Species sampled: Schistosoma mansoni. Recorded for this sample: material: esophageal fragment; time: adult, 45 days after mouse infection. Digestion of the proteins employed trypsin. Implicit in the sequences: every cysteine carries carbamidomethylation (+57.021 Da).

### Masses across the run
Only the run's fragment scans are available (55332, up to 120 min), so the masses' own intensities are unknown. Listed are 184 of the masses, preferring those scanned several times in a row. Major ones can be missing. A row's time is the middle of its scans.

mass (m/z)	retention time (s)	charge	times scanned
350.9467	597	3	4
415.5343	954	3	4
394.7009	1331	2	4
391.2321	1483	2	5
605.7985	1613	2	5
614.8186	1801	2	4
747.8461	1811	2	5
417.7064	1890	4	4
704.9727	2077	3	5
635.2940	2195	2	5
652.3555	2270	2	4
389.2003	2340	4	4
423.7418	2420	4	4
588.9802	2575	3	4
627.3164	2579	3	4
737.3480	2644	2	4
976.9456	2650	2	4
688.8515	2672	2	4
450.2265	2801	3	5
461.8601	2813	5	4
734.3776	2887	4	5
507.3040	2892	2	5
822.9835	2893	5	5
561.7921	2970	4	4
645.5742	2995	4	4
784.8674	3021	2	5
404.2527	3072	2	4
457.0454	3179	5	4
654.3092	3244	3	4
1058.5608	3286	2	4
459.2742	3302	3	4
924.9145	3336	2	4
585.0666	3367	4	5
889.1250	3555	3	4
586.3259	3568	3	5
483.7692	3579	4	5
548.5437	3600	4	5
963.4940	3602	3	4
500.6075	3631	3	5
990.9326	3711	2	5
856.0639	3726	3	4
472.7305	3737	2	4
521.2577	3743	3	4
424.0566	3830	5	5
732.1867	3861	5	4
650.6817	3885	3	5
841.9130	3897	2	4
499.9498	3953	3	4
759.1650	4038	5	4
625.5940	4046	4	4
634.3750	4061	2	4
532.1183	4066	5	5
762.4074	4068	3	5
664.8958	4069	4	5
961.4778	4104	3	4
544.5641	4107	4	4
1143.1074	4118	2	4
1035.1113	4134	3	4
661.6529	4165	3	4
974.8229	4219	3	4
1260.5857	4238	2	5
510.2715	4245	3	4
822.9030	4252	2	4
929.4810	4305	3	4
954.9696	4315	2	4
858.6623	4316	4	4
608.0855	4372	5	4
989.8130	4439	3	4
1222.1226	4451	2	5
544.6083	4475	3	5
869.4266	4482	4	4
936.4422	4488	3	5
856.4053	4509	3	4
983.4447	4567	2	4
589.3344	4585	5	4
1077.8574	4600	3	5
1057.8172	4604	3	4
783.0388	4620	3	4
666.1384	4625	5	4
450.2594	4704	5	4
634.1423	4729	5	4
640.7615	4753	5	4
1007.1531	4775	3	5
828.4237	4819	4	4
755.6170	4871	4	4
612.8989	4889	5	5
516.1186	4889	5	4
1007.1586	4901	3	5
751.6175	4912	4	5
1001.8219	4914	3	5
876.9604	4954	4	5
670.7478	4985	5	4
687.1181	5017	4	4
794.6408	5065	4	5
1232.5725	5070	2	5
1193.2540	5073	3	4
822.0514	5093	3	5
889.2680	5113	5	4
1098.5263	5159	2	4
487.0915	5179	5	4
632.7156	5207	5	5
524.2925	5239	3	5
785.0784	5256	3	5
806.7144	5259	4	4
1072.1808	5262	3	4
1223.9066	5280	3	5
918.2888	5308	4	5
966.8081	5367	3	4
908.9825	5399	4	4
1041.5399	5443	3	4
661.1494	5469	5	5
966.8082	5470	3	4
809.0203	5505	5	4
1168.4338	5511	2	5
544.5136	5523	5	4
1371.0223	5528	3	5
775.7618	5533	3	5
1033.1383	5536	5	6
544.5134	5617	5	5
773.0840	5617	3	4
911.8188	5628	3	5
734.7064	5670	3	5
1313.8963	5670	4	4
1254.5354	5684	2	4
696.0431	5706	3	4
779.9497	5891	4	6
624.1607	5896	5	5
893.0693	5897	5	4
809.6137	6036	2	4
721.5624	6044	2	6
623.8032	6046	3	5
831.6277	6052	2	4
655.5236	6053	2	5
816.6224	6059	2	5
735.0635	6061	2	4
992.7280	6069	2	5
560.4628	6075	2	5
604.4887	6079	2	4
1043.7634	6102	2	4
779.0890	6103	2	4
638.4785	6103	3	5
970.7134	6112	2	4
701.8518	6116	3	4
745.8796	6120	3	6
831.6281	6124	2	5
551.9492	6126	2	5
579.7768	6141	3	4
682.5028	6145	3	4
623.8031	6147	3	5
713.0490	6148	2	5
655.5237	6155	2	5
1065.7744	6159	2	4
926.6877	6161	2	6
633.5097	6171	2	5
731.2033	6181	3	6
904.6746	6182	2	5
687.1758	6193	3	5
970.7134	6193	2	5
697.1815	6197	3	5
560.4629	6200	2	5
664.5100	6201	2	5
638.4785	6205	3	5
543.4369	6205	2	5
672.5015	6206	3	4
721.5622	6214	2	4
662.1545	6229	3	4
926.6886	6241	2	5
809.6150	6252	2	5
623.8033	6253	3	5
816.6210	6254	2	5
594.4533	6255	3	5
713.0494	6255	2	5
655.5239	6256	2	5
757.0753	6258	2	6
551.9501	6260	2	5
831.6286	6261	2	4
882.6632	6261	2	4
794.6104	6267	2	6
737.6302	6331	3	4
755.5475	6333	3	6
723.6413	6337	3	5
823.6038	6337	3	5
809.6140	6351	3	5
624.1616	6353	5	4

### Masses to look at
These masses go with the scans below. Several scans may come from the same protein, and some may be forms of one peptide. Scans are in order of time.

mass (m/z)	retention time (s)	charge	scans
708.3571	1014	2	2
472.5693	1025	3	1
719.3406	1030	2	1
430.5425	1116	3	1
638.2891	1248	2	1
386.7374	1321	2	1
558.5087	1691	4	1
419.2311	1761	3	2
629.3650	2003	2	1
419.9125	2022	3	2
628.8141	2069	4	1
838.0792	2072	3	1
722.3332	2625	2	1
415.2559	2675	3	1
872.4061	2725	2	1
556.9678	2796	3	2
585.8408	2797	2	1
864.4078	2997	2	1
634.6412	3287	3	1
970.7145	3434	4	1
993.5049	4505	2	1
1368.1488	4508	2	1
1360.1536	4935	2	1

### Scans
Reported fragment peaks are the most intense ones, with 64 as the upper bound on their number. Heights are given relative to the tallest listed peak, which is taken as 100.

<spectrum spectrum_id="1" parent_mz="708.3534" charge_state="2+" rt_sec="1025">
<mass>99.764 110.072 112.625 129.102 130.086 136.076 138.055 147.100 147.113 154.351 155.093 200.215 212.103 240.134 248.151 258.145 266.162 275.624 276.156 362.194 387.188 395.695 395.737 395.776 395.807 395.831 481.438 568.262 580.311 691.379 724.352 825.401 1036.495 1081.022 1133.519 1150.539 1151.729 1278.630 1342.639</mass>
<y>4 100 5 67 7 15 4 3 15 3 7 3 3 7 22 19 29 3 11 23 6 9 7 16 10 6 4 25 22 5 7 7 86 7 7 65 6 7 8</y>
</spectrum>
Suggested sequence: HKNPNTGVYEEK 0.99
Assigned peaks: 147.113 is y1, 276.156 is y2, 568.262 is y4, 724.352 is y6, 825.401 is y7, 1036.495 is y9, 1150.539 is y10, 1278.630 is y11, 266.162 is b2, 129.102 is y1-H2O, 130.086 is y1-NH3, 258.145 is y2-H2O, 387.188 is y3-H2O, 1133.519 is y10-NH3, 248.151 is b2-H2O, 362.194 is b3-H2O, 212.103 is int NP, 110.072 is immonium H, 136.076 is immonium Y

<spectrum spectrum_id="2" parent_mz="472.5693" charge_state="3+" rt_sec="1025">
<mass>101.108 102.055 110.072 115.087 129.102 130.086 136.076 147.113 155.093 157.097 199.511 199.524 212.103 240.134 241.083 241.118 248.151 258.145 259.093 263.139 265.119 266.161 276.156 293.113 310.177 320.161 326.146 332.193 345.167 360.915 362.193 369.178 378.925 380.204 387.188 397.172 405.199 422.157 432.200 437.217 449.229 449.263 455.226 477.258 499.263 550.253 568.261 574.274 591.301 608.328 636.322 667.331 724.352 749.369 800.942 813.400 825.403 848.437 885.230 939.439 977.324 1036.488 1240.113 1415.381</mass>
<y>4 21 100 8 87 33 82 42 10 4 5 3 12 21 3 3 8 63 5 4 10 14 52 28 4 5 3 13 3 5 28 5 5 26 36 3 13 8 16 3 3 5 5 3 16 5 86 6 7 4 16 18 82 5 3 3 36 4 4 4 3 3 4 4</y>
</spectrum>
The same neutral mass as scan 1, in a different charge state and at about the same time. Recurring here: scan 1's b2, y1, y2, y4, y6, y7 and y9.
Suggested sequence: HKNPNTGVYEEK 0.99
Assigned peaks: 147.113 is y1, 276.156 is y2, 405.199 is y3, 568.261 is y4, 667.331 is y5, 724.352 is y6, 825.403 is y7, 939.439 is y8, 1036.488 is y9, 266.161 is b2, 380.204 is b3, 477.258 is b4, 591.301 is b5, 749.369 is b7, 848.437 is b8, 129.102 is y1-H2O, 130.086 is y1-NH3, 258.145 is y2-H2O, 387.188 is y3-H2O, 550.253 is y4-H2O, 248.151 is b2-H2O, 362.193 is b3-H2O, 574.274 is b5-NH3, 449.263 is a4, 157.097 is int GV, 212.103 is int NP, 241.083 is int EE-H2O, 259.093 is int EE, 263.139 is int VY, 265.119 is int YE-CO, 293.113 is int YE, 320.161 is int GVY, 326.146 is int NPN, 422.157 is int YEE, 101.108 is immonium K, 102.055 is immonium E, 110.072 is immonium H, 136.076 is immonium Y

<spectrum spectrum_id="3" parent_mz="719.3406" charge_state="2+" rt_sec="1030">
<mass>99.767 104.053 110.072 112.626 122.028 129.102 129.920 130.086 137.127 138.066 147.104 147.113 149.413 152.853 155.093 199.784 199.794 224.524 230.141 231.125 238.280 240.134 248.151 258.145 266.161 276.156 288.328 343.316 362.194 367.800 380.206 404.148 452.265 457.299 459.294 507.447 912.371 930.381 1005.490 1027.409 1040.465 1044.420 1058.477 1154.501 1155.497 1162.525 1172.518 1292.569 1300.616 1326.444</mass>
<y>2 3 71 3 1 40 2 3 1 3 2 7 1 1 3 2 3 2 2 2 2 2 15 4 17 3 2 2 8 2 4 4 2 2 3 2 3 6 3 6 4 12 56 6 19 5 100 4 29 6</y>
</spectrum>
Suggested sequence: HKNPNTGVYEEK, carrying a sodium ion in place of a proton (+21.982 Da) at an undetermined site 0.40
Assigned peaks: 147.113 is y1, 276.156 is y2, 1058.477 is y9, 1172.518 is y10, 1300.616 is y11, 266.161 is b2, 380.206 is b3, 1162.525 is b10, 129.102 is y1-H2O, 130.086 is y1-NH3, 258.145 is y2-H2O, 1040.465 is y9-H2O, 1154.501 is y10-H2O, 1155.497 is y10-NH3, 248.151 is b2-H2O, 362.194 is b3-H2O, 110.072 is immonium H

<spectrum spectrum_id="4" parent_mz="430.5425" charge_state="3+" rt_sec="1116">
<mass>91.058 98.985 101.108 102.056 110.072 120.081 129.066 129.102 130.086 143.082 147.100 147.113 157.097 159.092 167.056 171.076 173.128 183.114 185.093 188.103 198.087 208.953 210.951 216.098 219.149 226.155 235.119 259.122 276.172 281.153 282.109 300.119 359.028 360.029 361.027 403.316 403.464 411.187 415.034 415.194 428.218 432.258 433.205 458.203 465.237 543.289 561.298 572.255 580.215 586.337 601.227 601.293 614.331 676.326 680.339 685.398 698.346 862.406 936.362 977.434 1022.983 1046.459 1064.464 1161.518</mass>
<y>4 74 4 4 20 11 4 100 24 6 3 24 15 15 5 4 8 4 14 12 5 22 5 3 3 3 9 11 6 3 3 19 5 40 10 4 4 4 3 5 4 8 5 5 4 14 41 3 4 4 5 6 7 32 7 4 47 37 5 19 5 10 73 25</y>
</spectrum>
Suggested sequence: KPSDWDEREK 0.99
Assigned peaks: 147.113 is y1, 432.258 is y3, 561.298 is y4, 281.153 is y4^2, 676.326 is y5, 862.406 is y6, 977.434 is y7, 1064.464 is y8, 1161.518 is y9, 226.155 is b2, 157.097 is b3^2, 428.218 is b4, 572.255 is b9^2, 129.102 is y1-H2O, 130.086 is y1-NH3, 543.289 is y4-H2O, 1046.459 is y8-H2O, 411.187 is b4-NH3, 101.108 is a1, 282.109 is int PSD-H2O, 300.119 is int PSD, 415.194 is int ERE, 601.227 is int PSDWD, 102.056 is immonium E, 159.092 is immonium W

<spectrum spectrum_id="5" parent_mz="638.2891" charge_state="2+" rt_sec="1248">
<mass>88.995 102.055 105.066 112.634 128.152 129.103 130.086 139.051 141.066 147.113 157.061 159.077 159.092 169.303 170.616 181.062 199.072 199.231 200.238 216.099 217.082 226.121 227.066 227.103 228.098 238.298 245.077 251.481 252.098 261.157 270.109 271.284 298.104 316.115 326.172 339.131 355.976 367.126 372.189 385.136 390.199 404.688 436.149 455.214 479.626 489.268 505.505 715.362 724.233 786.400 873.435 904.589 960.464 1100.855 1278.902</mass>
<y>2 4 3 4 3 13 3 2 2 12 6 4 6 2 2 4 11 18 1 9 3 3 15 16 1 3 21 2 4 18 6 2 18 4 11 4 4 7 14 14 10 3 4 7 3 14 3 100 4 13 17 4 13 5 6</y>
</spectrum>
Suggested sequence: EDASSAPEVENK 0.99
Assigned peaks: 147.113 is y1, 261.157 is y2, 390.199 is y3, 489.268 is y4, 715.362 is y6, 786.400 is y7, 873.435 is y8, 960.464 is y9, 245.077 is b2, 316.115 is b3, 129.103 is y1-H2O, 130.086 is y1-NH3, 372.189 is y3-H2O, 227.066 is b2-H2O, 298.104 is b3-H2O, 385.136 is b4-H2O, 102.055 is a1, 217.082 is a2, 141.066 is int AS-H2O, 159.077 is int AS, 227.103 is int PE, 326.172 is int PEV, 455.214 is int PEVE

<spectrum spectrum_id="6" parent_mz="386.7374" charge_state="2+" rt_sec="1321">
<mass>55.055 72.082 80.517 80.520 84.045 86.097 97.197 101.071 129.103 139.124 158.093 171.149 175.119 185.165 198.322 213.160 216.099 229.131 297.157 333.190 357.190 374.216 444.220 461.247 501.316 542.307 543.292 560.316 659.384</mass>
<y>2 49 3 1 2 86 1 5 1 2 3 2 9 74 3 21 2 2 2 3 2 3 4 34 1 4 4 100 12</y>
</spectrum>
Suggested sequence: LVVSQAR 0.99
Assigned peaks: 175.119 is y1, 374.216 is y3, 461.247 is y4, 560.316 is y5, 659.384 is y6, 213.160 is b2, 158.093 is y1-NH3, 229.131 is y2-NH3, 357.190 is y3-NH3, 444.220 is y4-NH3, 542.307 is y5-H2O, 543.292 is y5-NH3, 185.165 is a2, 216.099 is int SQ, 72.082 is immonium V, 84.045 is immonium Q-NH3, 86.097 is immonium L/I, 101.071 is immonium Q

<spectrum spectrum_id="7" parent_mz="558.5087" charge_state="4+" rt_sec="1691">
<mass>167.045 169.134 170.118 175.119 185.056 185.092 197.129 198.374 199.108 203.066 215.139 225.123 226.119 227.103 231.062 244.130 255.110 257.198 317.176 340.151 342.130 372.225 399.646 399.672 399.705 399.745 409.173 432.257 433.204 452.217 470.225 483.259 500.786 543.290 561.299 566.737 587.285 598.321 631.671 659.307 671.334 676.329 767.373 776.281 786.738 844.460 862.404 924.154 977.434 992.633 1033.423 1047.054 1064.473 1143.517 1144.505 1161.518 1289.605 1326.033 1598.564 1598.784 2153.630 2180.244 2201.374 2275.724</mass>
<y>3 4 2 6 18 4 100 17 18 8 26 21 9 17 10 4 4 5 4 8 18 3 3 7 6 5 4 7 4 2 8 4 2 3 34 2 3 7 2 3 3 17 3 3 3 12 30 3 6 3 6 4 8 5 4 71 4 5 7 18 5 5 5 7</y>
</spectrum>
Compared with scan 4, the neutral mass is about 941.40 Da heavier. The peaks in common include scan 4's y3, y4, y5, y6, y7, y8 and y9.
Suggested sequence: EIDDPEDKKPSDWDEREK 0.90
Assigned peaks: 432.257 is y3, 561.299 is y4, 676.329 is y5, 862.404 is y6, 977.434 is y7, 1064.473 is y8, 1161.518 is y9, 1289.605 is y10, 543.290 is y4-H2O, 659.307 is y5-NH3, 1143.517 is y9-H2O, 1144.505 is y9-NH3, 225.123 is b2-H2O, 340.151 is b3-H2O, 215.139 is a2, 342.130 is int DPE, 372.225 is int DKK, 470.225 is int PEDK, 598.321 is int PEDKK

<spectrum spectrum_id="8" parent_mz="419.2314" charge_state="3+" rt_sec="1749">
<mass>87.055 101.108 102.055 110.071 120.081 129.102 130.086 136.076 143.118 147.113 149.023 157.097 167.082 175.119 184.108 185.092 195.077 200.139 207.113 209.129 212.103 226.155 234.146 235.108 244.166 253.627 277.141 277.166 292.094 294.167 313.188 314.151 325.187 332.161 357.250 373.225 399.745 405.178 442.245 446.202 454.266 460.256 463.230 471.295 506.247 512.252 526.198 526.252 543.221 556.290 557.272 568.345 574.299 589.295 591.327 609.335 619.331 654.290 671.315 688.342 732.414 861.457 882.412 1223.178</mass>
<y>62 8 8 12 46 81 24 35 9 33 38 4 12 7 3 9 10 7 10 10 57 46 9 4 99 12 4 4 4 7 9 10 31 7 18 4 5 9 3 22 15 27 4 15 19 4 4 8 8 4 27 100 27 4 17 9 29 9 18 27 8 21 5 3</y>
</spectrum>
Suggested sequence: KPSFNNPNIPK 0.99
Assigned peaks: 147.113 is y1, 244.166 is y2, 357.250 is y3, 471.295 is y4, 568.345 is y5, 226.155 is b2, 313.188 is b3, 157.097 is b3^2, 460.256 is b4, 574.299 is b5, 688.342 is b6, 129.102 is y1-H2O, 130.086 is y1-NH3, 454.266 is y4-NH3, 209.129 is b2-NH3, 442.245 is b4-H2O, 556.290 is b5-H2O, 557.272 is b5-NH3, 671.315 is b6-NH3, 882.412 is b8-NH3, 101.108 is a1, 167.082 is int PS-H2O, 184.108 is int NP-CO, 185.092 is int PS, 207.113 is int SF-CO, 212.103 is int NP, 235.108 is int SF, 314.151 is int PSF-H2O, 325.187 is int PNI, 332.161 is int PSF, 446.202 is int PSFN, 87.055 is immonium N, 120.081 is immonium F
Looks chimeric with: HRPDLIEYSK [z=3] - 234.146 is y2, 294.167 is b2, 506.247 is b4, 526.252 is y4, 619.331 is b5, 732.414 is b6, 861.457 is b7

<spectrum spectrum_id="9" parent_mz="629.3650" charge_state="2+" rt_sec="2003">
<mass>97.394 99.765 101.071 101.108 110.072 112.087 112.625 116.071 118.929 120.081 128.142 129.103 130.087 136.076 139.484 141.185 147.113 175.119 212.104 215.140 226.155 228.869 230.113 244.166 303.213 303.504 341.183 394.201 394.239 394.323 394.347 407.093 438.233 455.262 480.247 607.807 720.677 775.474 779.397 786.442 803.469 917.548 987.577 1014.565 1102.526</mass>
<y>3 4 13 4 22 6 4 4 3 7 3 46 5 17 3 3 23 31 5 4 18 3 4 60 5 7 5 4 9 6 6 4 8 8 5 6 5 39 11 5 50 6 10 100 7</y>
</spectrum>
Suggested sequence: WHRPIIPNPK 0.90
Assigned peaks: 147.113 is y1, 244.166 is y2, 455.262 is y4, 480.247 is b3, 803.469 is b6, 1014.565 is b8, 129.103 is y1-H2O, 130.087 is y1-NH3, 226.155 is y2-H2O, 341.183 is y3-NH3, 438.233 is y4-NH3, 786.442 is b6-NH3, 775.474 is a6, 212.104 is int PN, 101.108 is immonium K, 110.072 is immonium H, 112.087 is immonium R-NH3

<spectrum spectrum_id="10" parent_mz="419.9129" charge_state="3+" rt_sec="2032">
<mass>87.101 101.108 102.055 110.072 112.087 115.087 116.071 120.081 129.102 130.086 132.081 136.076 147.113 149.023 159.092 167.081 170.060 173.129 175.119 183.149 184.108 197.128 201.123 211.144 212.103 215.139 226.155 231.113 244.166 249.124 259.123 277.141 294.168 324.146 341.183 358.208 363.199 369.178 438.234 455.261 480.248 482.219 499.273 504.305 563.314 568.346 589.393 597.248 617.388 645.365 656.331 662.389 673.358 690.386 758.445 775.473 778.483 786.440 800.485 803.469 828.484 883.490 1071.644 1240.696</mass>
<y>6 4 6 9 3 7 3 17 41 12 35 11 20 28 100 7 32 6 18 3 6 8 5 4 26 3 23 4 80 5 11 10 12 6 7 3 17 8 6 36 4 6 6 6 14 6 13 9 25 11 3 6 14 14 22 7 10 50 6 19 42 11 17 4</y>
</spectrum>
The same neutral mass as scan 9, in a different charge state and at about the same time. Shared peaks include that scan's b3, b6, y1, y2 and y4.
Suggested sequence: WHRPIIPNPK 0.99
Assigned peaks: 147.113 is y1, 244.166 is y2, 358.208 is y3, 455.261 is y4, 568.346 is y5, 778.483 is y7, 1071.644 is y9, 324.146 is b2, 480.248 is b3, 690.386 is b5, 803.469 is b6, 129.102 is y1-H2O, 130.086 is y1-NH3, 226.155 is y2-H2O, 341.183 is y3-NH3, 438.234 is y4-NH3, 673.358 is b5-NH3, 786.440 is b6-NH3, 883.490 is b7-NH3, 499.273 is b8-NH3^2, 662.389 is a5, 775.473 is a6, 183.149 is int PI-CO, 184.108 is int PN-CO, 211.144 is int PI, 212.103 is int PN, 294.168 is int HR, 504.305 is int HRPI, 101.108 is immonium K, 110.072 is immonium H, 112.087 is immonium R-NH3, 159.092 is immonium W

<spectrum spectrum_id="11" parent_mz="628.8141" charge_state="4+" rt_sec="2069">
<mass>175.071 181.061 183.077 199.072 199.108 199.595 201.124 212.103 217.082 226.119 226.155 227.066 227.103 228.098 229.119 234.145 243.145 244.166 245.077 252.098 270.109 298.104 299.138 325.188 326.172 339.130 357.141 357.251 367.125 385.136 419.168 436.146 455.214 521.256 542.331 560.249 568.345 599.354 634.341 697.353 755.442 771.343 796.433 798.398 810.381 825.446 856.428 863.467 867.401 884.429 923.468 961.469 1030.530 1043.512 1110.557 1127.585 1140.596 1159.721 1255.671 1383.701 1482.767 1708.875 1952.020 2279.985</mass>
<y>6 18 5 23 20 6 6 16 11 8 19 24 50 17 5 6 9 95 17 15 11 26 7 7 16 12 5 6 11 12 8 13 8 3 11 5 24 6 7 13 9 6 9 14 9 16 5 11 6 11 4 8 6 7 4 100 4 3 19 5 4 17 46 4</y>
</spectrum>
Compared with scan 8, this peptide measures about 1256.55 Da heavier. Recurring here: that scan's y2, y3 and y5.
Suggested sequence: EDASSAPEVENKKPSFNNPNIPK 0.90
Assigned peaks: 244.166 is y2, 357.251 is y3, 568.345 is y5, 796.433 is y7, 1030.530 is y9, 1127.585 is y10, 1255.671 is y11, 863.467 is y15^2, 1952.020 is y17, 245.077 is b2, 226.155 is y2-H2O, 1110.557 is y10-NH3, 227.066 is b2-H2O, 298.104 is b3-H2O, 385.136 is b4-H2O, 217.082 is a2, 175.071 is int SS, 199.108 is int PE-CO, 201.124 is int EV-CO, 212.103 is int NP, 227.103 is int PE, 229.119 is int EV, 243.145 is int NK, 325.188 is int PNI, 326.172 is int PEV, 455.214 is int PEVE, 560.249 is int PSFNN, 697.353 is int PEVENK

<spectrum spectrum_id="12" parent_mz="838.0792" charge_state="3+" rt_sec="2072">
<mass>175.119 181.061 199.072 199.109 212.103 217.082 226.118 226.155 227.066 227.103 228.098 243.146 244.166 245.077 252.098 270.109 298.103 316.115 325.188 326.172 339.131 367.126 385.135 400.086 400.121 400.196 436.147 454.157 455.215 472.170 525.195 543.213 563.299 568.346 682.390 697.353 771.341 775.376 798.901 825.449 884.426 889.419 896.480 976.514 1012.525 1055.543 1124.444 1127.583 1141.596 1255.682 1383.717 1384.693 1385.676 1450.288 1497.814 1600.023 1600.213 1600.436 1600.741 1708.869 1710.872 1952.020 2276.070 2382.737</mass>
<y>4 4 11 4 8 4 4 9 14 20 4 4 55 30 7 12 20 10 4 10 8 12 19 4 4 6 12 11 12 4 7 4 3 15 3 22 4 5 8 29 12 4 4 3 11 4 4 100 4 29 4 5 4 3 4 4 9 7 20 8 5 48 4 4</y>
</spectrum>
Same neutral mass as scan 11, in a different charge state and at about the same time. Shared peaks include that scan's b2, y2, y5, y10, y11 and y17.
Suggested sequence: EDASSAPEVENKKPSFNNPNIPK 0.90
Assigned peaks: 244.166 is y2, 568.346 is y5, 682.390 is y6, 1127.583 is y10, 1255.682 is y11, 1497.814 is y13, 1952.020 is y17, 976.514 is y17^2, 1055.543 is y19^2, 245.077 is b2, 316.115 is b3, 226.155 is y2-H2O, 1012.525 is y9-H2O, 227.066 is b2-H2O, 298.103 is b3-H2O, 385.135 is b4-H2O, 472.170 is b5-H2O, 217.082 is a2, 199.109 is int PE-CO, 212.103 is int NP, 227.103 is int PE, 243.146 is int NK, 325.188 is int PNI, 326.172 is int PEV, 455.215 is int PEVE, 697.353 is int PEVENK

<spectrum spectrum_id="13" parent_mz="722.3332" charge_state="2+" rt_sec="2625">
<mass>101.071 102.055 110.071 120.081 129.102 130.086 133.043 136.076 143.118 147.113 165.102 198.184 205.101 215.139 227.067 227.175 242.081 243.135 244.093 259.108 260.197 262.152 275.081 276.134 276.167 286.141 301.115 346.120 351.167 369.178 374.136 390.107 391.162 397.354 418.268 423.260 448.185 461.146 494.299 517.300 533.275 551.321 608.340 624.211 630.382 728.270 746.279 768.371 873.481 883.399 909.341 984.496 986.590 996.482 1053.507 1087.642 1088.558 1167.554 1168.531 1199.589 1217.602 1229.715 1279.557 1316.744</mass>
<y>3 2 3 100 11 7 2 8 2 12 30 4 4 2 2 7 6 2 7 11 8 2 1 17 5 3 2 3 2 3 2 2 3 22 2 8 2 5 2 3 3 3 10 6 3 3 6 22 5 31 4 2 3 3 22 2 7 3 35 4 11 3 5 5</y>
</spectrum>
Suggested sequence: FQDGIDCGGAYIK 0.99
Assigned peaks: 147.113 is y1, 260.197 is y2, 423.260 is y3, 494.299 is y4, 551.321 is y5, 608.340 is y6, 768.371 is y7, 883.399 is y8, 996.482 is y9, 1053.507 is y10, 1168.531 is y11, 276.134 is b2, 391.162 is b3, 448.185 is b4, 129.102 is y1-H2O, 130.086 is y1-NH3, 259.108 is b2-NH3, 374.136 is b3-NH3, 244.093 is int QD, 275.081 is int CGG, 286.141 is int DGI, 301.115 is int QDG, 346.120 is int CGGA, 390.107 is int DCGG, 101.071 is immonium Q, 120.081 is immonium F, 133.043 is immonium C(cam), 136.076 is immonium Y
Looks chimeric with: KSAATLNEVITGIK [z=2] - 418.268 is y4, 986.590 is y9, 1087.642 is y10, 1229.715 is y12, 1316.744 is y13

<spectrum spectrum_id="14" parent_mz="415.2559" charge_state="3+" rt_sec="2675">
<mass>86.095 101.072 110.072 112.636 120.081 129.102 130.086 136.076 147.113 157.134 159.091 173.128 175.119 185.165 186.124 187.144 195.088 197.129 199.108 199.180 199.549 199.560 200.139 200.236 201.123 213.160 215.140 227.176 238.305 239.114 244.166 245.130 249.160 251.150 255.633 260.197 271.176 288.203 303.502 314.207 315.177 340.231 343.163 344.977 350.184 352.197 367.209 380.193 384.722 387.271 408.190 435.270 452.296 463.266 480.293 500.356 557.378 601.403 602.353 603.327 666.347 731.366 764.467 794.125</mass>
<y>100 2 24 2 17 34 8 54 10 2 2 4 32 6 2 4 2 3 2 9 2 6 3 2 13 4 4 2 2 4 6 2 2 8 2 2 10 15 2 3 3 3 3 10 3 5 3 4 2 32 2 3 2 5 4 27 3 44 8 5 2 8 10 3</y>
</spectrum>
Suggested sequence: KTHLYTLVLR 0.99
Assigned peaks: 175.119 is y1, 288.203 is y2, 387.271 is y3, 500.356 is y4, 601.403 is y5, 764.467 is y6, 367.209 is b3, 480.293 is b4, 271.176 is y2-NH3, 350.184 is b3-NH3, 463.266 is b4-NH3, 452.296 is a4, 185.165 is int LV-CO, 187.144 is int TL-CO, 197.129 is int TL-H2O, 213.160 is int LV, 215.140 is int TL, 239.114 is int TH, 251.150 is int HL, 314.207 is int TLV, 352.197 is int THL, 86.095 is immonium L/I, 110.072 is immonium H, 136.076 is immonium Y

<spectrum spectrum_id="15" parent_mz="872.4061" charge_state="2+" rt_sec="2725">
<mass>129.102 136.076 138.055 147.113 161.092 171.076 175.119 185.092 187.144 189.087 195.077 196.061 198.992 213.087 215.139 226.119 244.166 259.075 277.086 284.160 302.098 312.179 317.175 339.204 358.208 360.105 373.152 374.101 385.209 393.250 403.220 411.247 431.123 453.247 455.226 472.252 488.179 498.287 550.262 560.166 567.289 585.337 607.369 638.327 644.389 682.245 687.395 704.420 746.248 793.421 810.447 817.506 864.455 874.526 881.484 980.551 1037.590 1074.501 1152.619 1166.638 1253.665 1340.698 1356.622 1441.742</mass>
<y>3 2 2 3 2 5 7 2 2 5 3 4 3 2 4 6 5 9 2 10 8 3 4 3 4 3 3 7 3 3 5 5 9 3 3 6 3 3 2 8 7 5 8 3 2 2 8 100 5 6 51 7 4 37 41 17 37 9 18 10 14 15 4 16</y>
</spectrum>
Suggested sequence: EM(ox)DGEWVAPQINNPK 0.99
Assigned peaks: 147.113 is y1, 244.166 is y2, 358.208 is y3, 472.252 is y4, 585.337 is y5, 810.447 is y7, 881.484 is y8, 980.551 is y9, 1166.638 is y10, 277.086 is b2, 129.102 is y1-H2O, 455.226 is y4-NH3, 793.421 is y7-NH3, 864.455 is y8-NH3, 213.087 is b2-CH4SO, 259.075 is b2-H2O, 374.101 is b3-H2O, 431.123 is b4-H2O, 560.166 is b5-H2O, 746.248 is b6-H2O, 302.098 is int DGE, 339.204 is int PQI, 373.152 is int GEW, 453.247 is int PQIN, 488.179 is int DGEW, 567.289 is int PQINN
Looks chimeric with: STITSTDYGLPPVVHR [z=2] - 175.119 is y1, 189.087 is b2, 312.179 is y2, 403.220 is b4, 411.247 is y3, 607.369 is y5, 704.420 is y6, 817.506 is y7, 874.526 is y8, 1037.590 is y9, 1152.619 is y10, 1253.665 is y11, 1340.698 is y12, 1441.742 is y13

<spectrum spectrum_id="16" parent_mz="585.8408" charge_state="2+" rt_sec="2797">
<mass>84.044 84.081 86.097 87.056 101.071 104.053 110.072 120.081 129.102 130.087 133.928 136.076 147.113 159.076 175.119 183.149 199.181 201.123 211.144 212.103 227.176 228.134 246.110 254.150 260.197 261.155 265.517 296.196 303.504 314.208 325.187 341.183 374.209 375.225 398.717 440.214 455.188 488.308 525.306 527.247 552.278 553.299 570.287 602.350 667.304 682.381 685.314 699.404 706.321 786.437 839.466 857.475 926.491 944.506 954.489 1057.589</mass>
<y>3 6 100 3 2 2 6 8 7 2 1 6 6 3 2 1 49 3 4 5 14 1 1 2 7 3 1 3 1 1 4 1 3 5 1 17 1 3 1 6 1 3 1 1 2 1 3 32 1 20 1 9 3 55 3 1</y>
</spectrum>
Suggested sequence: LLSASPNLDLK 0.99
Assigned peaks: 147.113 is y1, 260.197 is y2, 375.225 is y3, 488.308 is y4, 602.350 is y5, 699.404 is y6, 786.437 is y7, 857.475 is y8, 944.506 is y9, 1057.589 is y10, 227.176 is b2, 314.208 is b3, 129.102 is y1-H2O, 130.087 is y1-NH3, 682.381 is y6-NH3, 839.466 is y8-H2O, 926.491 is y9-H2O, 296.196 is b3-H2O, 199.181 is a2, 159.076 is int SA, 201.123 is int LS, 212.103 is int PN, 228.134 is int NL, 246.110 is int SAS, 325.187 is int PNL, 440.214 is int PNLD, 553.299 is int PNLDL, 84.081 is immonium K-NH3, 86.097 is immonium L/I, 87.056 is immonium N

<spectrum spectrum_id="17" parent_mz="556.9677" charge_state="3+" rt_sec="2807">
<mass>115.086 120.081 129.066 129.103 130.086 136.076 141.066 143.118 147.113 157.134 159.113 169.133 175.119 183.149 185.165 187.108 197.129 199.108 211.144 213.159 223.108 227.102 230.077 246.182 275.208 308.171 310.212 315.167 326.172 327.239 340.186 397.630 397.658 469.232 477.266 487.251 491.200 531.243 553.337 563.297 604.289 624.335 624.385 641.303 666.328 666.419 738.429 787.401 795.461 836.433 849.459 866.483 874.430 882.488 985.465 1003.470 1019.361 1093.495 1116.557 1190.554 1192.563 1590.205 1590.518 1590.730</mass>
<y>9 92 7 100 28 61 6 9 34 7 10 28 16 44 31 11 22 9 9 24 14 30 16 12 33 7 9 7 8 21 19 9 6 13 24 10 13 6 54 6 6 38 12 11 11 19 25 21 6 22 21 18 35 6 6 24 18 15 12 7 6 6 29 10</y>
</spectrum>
Suggested sequence: KVVPELESYFSDKK 0.99
Assigned peaks: 147.113 is y1, 275.208 is y2, 477.266 is y4, 624.335 is y5, 787.401 is y6, 874.430 is y7, 1003.470 is y8, 1116.557 is y9, 327.239 is b3, 553.337 is b5, 666.419 is b6, 795.461 is b7, 882.488 is b8, 129.103 is y1-H2O, 130.086 is y1-NH3, 187.108 is y3-NH3^2, 985.465 is y8-H2O, 211.144 is b2-NH3, 310.212 is b3-NH3, 169.133 is int VP-CO, 197.129 is int VP, 199.108 is int PE-CO, 227.102 is int PE, 326.172 is int VPE, 340.186 is int PEL, 469.232 is int PELE, 120.081 is immonium F, 136.076 is immonium Y

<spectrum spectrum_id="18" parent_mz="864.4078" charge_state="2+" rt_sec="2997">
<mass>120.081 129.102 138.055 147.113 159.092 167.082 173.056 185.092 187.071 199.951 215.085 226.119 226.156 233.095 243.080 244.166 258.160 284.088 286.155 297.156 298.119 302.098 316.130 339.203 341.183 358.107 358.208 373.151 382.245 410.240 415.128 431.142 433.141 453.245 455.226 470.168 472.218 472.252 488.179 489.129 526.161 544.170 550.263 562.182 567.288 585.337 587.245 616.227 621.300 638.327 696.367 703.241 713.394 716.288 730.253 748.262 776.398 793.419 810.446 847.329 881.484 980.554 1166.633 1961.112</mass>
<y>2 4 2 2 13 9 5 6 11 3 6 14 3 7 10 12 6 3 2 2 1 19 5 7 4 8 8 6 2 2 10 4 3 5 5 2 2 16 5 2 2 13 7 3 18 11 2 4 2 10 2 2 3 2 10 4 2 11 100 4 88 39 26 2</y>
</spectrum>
Compared with scan 15, this peptide measures about 16.00 Da lighter. Shared peaks include that scan's y2, y3, y4, y5, y7, y8, y9 and y10.
Suggested sequence: EMDGEWVAPQINNPK 0.99
Assigned peaks: 147.113 is y1, 244.166 is y2, 358.208 is y3, 472.252 is y4, 585.337 is y5, 713.394 is y6, 810.446 is y7, 881.484 is y8, 980.554 is y9, 1166.633 is y10, 433.141 is b4, 562.182 is b5, 748.262 is b6, 847.329 is b7, 129.102 is y1-H2O, 226.156 is y2-H2O, 341.183 is y3-NH3, 455.226 is y4-NH3, 696.367 is y6-NH3, 793.419 is y7-NH3, 243.080 is b2-H2O, 358.107 is b3-H2O, 415.128 is b4-H2O, 544.170 is b5-H2O, 730.253 is b6-H2O, 233.095 is a2, 173.056 is int DG, 187.071 is int GE, 226.119 is int PQ, 258.160 is int WV-CO, 284.088 is int DGE-H2O, 286.155 is int WV, 297.156 is int APQ, 298.119 is int EW-H2O, 302.098 is int DGE, 316.130 is int EW, 339.203 is int PQI, 373.151 is int GEW, 410.240 is int APQI, 453.245 is int PQIN, 472.218 is int GEWV, 488.179 is int DGEW, 567.288 is int PQINN, 159.092 is immonium W

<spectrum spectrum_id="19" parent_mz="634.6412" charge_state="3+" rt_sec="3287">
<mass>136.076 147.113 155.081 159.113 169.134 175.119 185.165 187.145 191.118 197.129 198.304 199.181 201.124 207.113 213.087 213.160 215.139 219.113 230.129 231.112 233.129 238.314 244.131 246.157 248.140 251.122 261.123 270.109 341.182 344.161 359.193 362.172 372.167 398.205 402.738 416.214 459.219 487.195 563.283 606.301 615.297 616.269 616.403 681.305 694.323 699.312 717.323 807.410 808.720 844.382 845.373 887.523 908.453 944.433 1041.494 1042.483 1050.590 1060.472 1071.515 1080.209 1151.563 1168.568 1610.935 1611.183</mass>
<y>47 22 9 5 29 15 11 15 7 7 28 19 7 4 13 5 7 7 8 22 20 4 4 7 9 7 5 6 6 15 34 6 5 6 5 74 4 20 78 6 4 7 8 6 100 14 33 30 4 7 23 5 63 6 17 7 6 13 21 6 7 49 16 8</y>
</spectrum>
Suggested sequence: QFNDKTPYTIMFGPDK 0.99
Assigned peaks: 147.113 is y1, 359.193 is y3, 416.214 is y4, 563.283 is y5, 694.323 is y6, 807.410 is y7, 908.453 is y8, 1071.515 is y9, 1168.568 is y10, 244.131 is y2-H2O, 341.182 is y3-H2O, 398.205 is y4-H2O, 372.167 is b3-H2O, 487.195 is b4-H2O, 616.269 is b5-NH3, 717.323 is b6-NH3, 248.140 is a2, 155.081 is int GP, 187.145 is int TI-CO, 197.129 is int TI-H2O, 213.087 is int PD, 215.139 is int TI, 233.129 is int PY-CO, 261.123 is int PY, 270.109 is int GPD, 344.161 is int TPY-H2O, 362.172 is int TPY, 459.219 is int NDKT, 136.076 is immonium Y

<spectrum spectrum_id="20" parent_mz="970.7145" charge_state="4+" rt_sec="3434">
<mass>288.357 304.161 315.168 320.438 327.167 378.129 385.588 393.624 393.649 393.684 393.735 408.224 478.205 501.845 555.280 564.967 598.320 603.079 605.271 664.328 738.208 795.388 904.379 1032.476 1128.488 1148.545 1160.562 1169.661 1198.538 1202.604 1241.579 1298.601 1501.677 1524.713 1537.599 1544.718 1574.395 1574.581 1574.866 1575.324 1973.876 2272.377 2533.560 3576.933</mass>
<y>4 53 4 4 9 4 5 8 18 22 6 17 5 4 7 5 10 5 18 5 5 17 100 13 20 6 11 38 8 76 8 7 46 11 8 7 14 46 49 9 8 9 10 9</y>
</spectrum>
Suggested sequence: VQSGSLLDDFDPPVNPPKEIDDPEDKKPSDWDER 0.90
Assigned peaks: 304.161 is y2, 605.271 is y4, 904.379 is y7, 1032.476 is y8, 1160.562 is y9, 1501.677 is y12, 1973.876 is y16, 1148.545 is y19^2, 315.168 is b3, 555.280 is b6-NH3, 378.129 is int DDF, 408.224 is int PPVN, 598.320 is int PEDKK

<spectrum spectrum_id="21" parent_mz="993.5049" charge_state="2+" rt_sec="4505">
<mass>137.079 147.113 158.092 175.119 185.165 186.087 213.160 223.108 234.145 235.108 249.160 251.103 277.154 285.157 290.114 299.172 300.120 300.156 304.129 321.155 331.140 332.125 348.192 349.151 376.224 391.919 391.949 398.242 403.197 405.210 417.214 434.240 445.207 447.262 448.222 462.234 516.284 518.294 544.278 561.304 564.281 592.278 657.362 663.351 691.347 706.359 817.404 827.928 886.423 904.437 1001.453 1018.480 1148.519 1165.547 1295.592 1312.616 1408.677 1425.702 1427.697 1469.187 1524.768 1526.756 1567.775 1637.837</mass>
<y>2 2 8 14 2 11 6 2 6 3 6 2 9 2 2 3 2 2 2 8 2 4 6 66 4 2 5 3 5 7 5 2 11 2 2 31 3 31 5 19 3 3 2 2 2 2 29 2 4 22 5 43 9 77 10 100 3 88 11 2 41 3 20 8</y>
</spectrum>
Suggested sequence: NAYLVLFFNSPSDITER 0.99
Assigned peaks: 175.119 is y1, 405.210 is y3, 518.294 is y4, 817.404 is y7, 904.437 is y8, 1018.480 is y9, 1165.547 is y10, 1312.616 is y11, 1425.702 is y12, 1524.768 is y13, 186.087 is b2, 349.151 is b3, 462.234 is b4, 561.304 is b5, 886.423 is y8-H2O, 1001.453 is y9-NH3, 1148.519 is y10-NH3, 1295.592 is y11-NH3, 1408.677 is y12-NH3, 331.140 is b3-H2O, 332.125 is b3-NH3, 445.207 is b4-NH3, 544.278 is b5-NH3, 657.362 is b6-NH3, 158.092 is a2, 321.155 is a3, 434.240 is a4, 185.165 is int LV-CO, 213.160 is int LV, 235.108 is int AY, 249.160 is int YL-CO, 277.154 is int YL, 300.120 is int PSD, 348.192 is int AYL, 376.224 is int YLV, 447.262 is int AYLV

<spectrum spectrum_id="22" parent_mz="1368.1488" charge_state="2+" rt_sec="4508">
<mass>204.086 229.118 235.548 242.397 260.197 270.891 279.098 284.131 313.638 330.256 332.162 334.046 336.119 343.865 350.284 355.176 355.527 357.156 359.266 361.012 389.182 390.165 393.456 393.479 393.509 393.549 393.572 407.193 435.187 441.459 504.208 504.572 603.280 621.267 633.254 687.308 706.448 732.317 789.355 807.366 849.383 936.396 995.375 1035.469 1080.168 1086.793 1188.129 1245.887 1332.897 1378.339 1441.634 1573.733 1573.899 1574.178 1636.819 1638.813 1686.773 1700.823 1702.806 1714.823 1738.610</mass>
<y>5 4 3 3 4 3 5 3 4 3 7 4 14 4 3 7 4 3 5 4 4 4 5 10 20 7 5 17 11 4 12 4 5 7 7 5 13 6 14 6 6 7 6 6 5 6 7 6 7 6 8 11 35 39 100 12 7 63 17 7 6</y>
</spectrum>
Suggested sequence: YDGVWSVEVPYASAM(ox)ENDYALVLK 0.90
Assigned peaks: 260.197 is y2, 359.266 is y3, 706.448 is y6, 1700.823 is y15, 279.098 is b2, 336.119 is b3, 435.187 is b4, 621.267 is b5, 807.366 is b7, 1035.469 is b9, 1636.819 is y15-CH4SO, 789.355 is b7-H2O, 407.193 is a4, 332.162 is int PYA

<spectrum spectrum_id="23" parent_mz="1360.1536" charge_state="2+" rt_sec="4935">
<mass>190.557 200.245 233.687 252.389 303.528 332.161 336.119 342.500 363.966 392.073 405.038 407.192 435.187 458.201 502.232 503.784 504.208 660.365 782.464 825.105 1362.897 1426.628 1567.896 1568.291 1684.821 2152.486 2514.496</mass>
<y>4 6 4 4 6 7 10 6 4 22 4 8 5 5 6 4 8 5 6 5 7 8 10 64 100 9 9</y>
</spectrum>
Relative to scan 22, the neutral mass is about 15.99 Da lighter. Recurring here: scan 22's b3 and b4. Shifted by that mass: scan 22's y15 to 1684.821.
Suggested sequence: YDGVWSVEVPYASAMENDYALVLK 0.60
Assigned peaks: 1684.821 is y15, 336.119 is b3, 435.187 is b4, 407.192 is a4, 332.161 is int PYA, 458.201 is int DGVW, 502.232 is int WSVE

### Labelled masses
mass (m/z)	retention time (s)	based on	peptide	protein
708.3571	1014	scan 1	HKNPNTGVYEEK	SmIrV1 protein (Q04702)
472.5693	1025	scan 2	HKNPNTGVYEEK	SmIrV1 protein (Q04702)
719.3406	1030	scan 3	HKNPNTGVYEEK plus a sodium ion in place of a proton (+21.982 Da), site not determined (only a guess)	SmIrV1 protein (Q04702), if the peptide is right
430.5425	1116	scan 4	KPSDWDEREK	SmIrV1 protein (Q04702)
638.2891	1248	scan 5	EDASSAPEVENK	SmIrV1 protein (Q04702)
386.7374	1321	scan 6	LVVSQAR	SmIrV1 protein (Q04702)
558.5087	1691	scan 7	EIDDPEDKKPSDWDEREK	SmIrV1 protein (Q04702)
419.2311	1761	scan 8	KPSFNNPNIPK	SmIrV1 protein (Q04702)
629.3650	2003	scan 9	WHRPIIPNPK	SmIrV1 protein (Q04702)
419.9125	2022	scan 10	WHRPIIPNPK	SmIrV1 protein (Q04702)
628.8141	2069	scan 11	EDASSAPEVENKKPSFNNPNIPK	SmIrV1 protein (Q04702)
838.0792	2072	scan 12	EDASSAPEVENKKPSFNNPNIPK	SmIrV1 protein (Q04702)
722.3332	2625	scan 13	FQDGIDCGGAYIK	SmIrV1 protein (Q04702)
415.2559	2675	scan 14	KTHLYTLVLR	SmIrV1 protein (Q04702)
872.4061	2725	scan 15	EM(ox)DGEWVAPQINNPK	SmIrV1 protein (Q04702)
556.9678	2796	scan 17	KVVPELESYFSDKK	SmIrV1 protein (Q04702)
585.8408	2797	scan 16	LLSASPNLDLK	SmIrV1 protein (Q04702)
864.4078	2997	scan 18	EMDGEWVAPQINNPK	SmIrV1 protein (Q04702)
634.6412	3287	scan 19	QFNDKTPYTIMFGPDK	SmIrV1 protein (Q04702)
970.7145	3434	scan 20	VQSGSLLDDFDPPVNPPKEIDDPEDKKPSDWDER	SmIrV1 protein (Q04702)
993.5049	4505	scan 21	NAYLVLFFNSPSDITER	SmIrV1 protein (Q04702)
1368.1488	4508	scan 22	YDGVWSVEVPYASAM(ox)ENDYALVLK	SmIrV1 protein (Q04702)
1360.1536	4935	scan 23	YDGVWSVEVPYASAMENDYALVLK (uncertain)	SmIrV1 protein (Q04702), if the peptide is right

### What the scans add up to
- Scans 1, 2, 4, 5, 6, 7, 8, 9, 10, 11, 12, 13, 14, 15, 16, 17, 18, 19, 20, 21 and 22: 17 peptides of SmIrV1 protein (Q04702). These scans cover residues 21-67, 78-101, 132-171, 184-195, 199-221, 235-270, 323-337 and 347-356 of its 582 residues. Scans 3 and 23 may belong here too.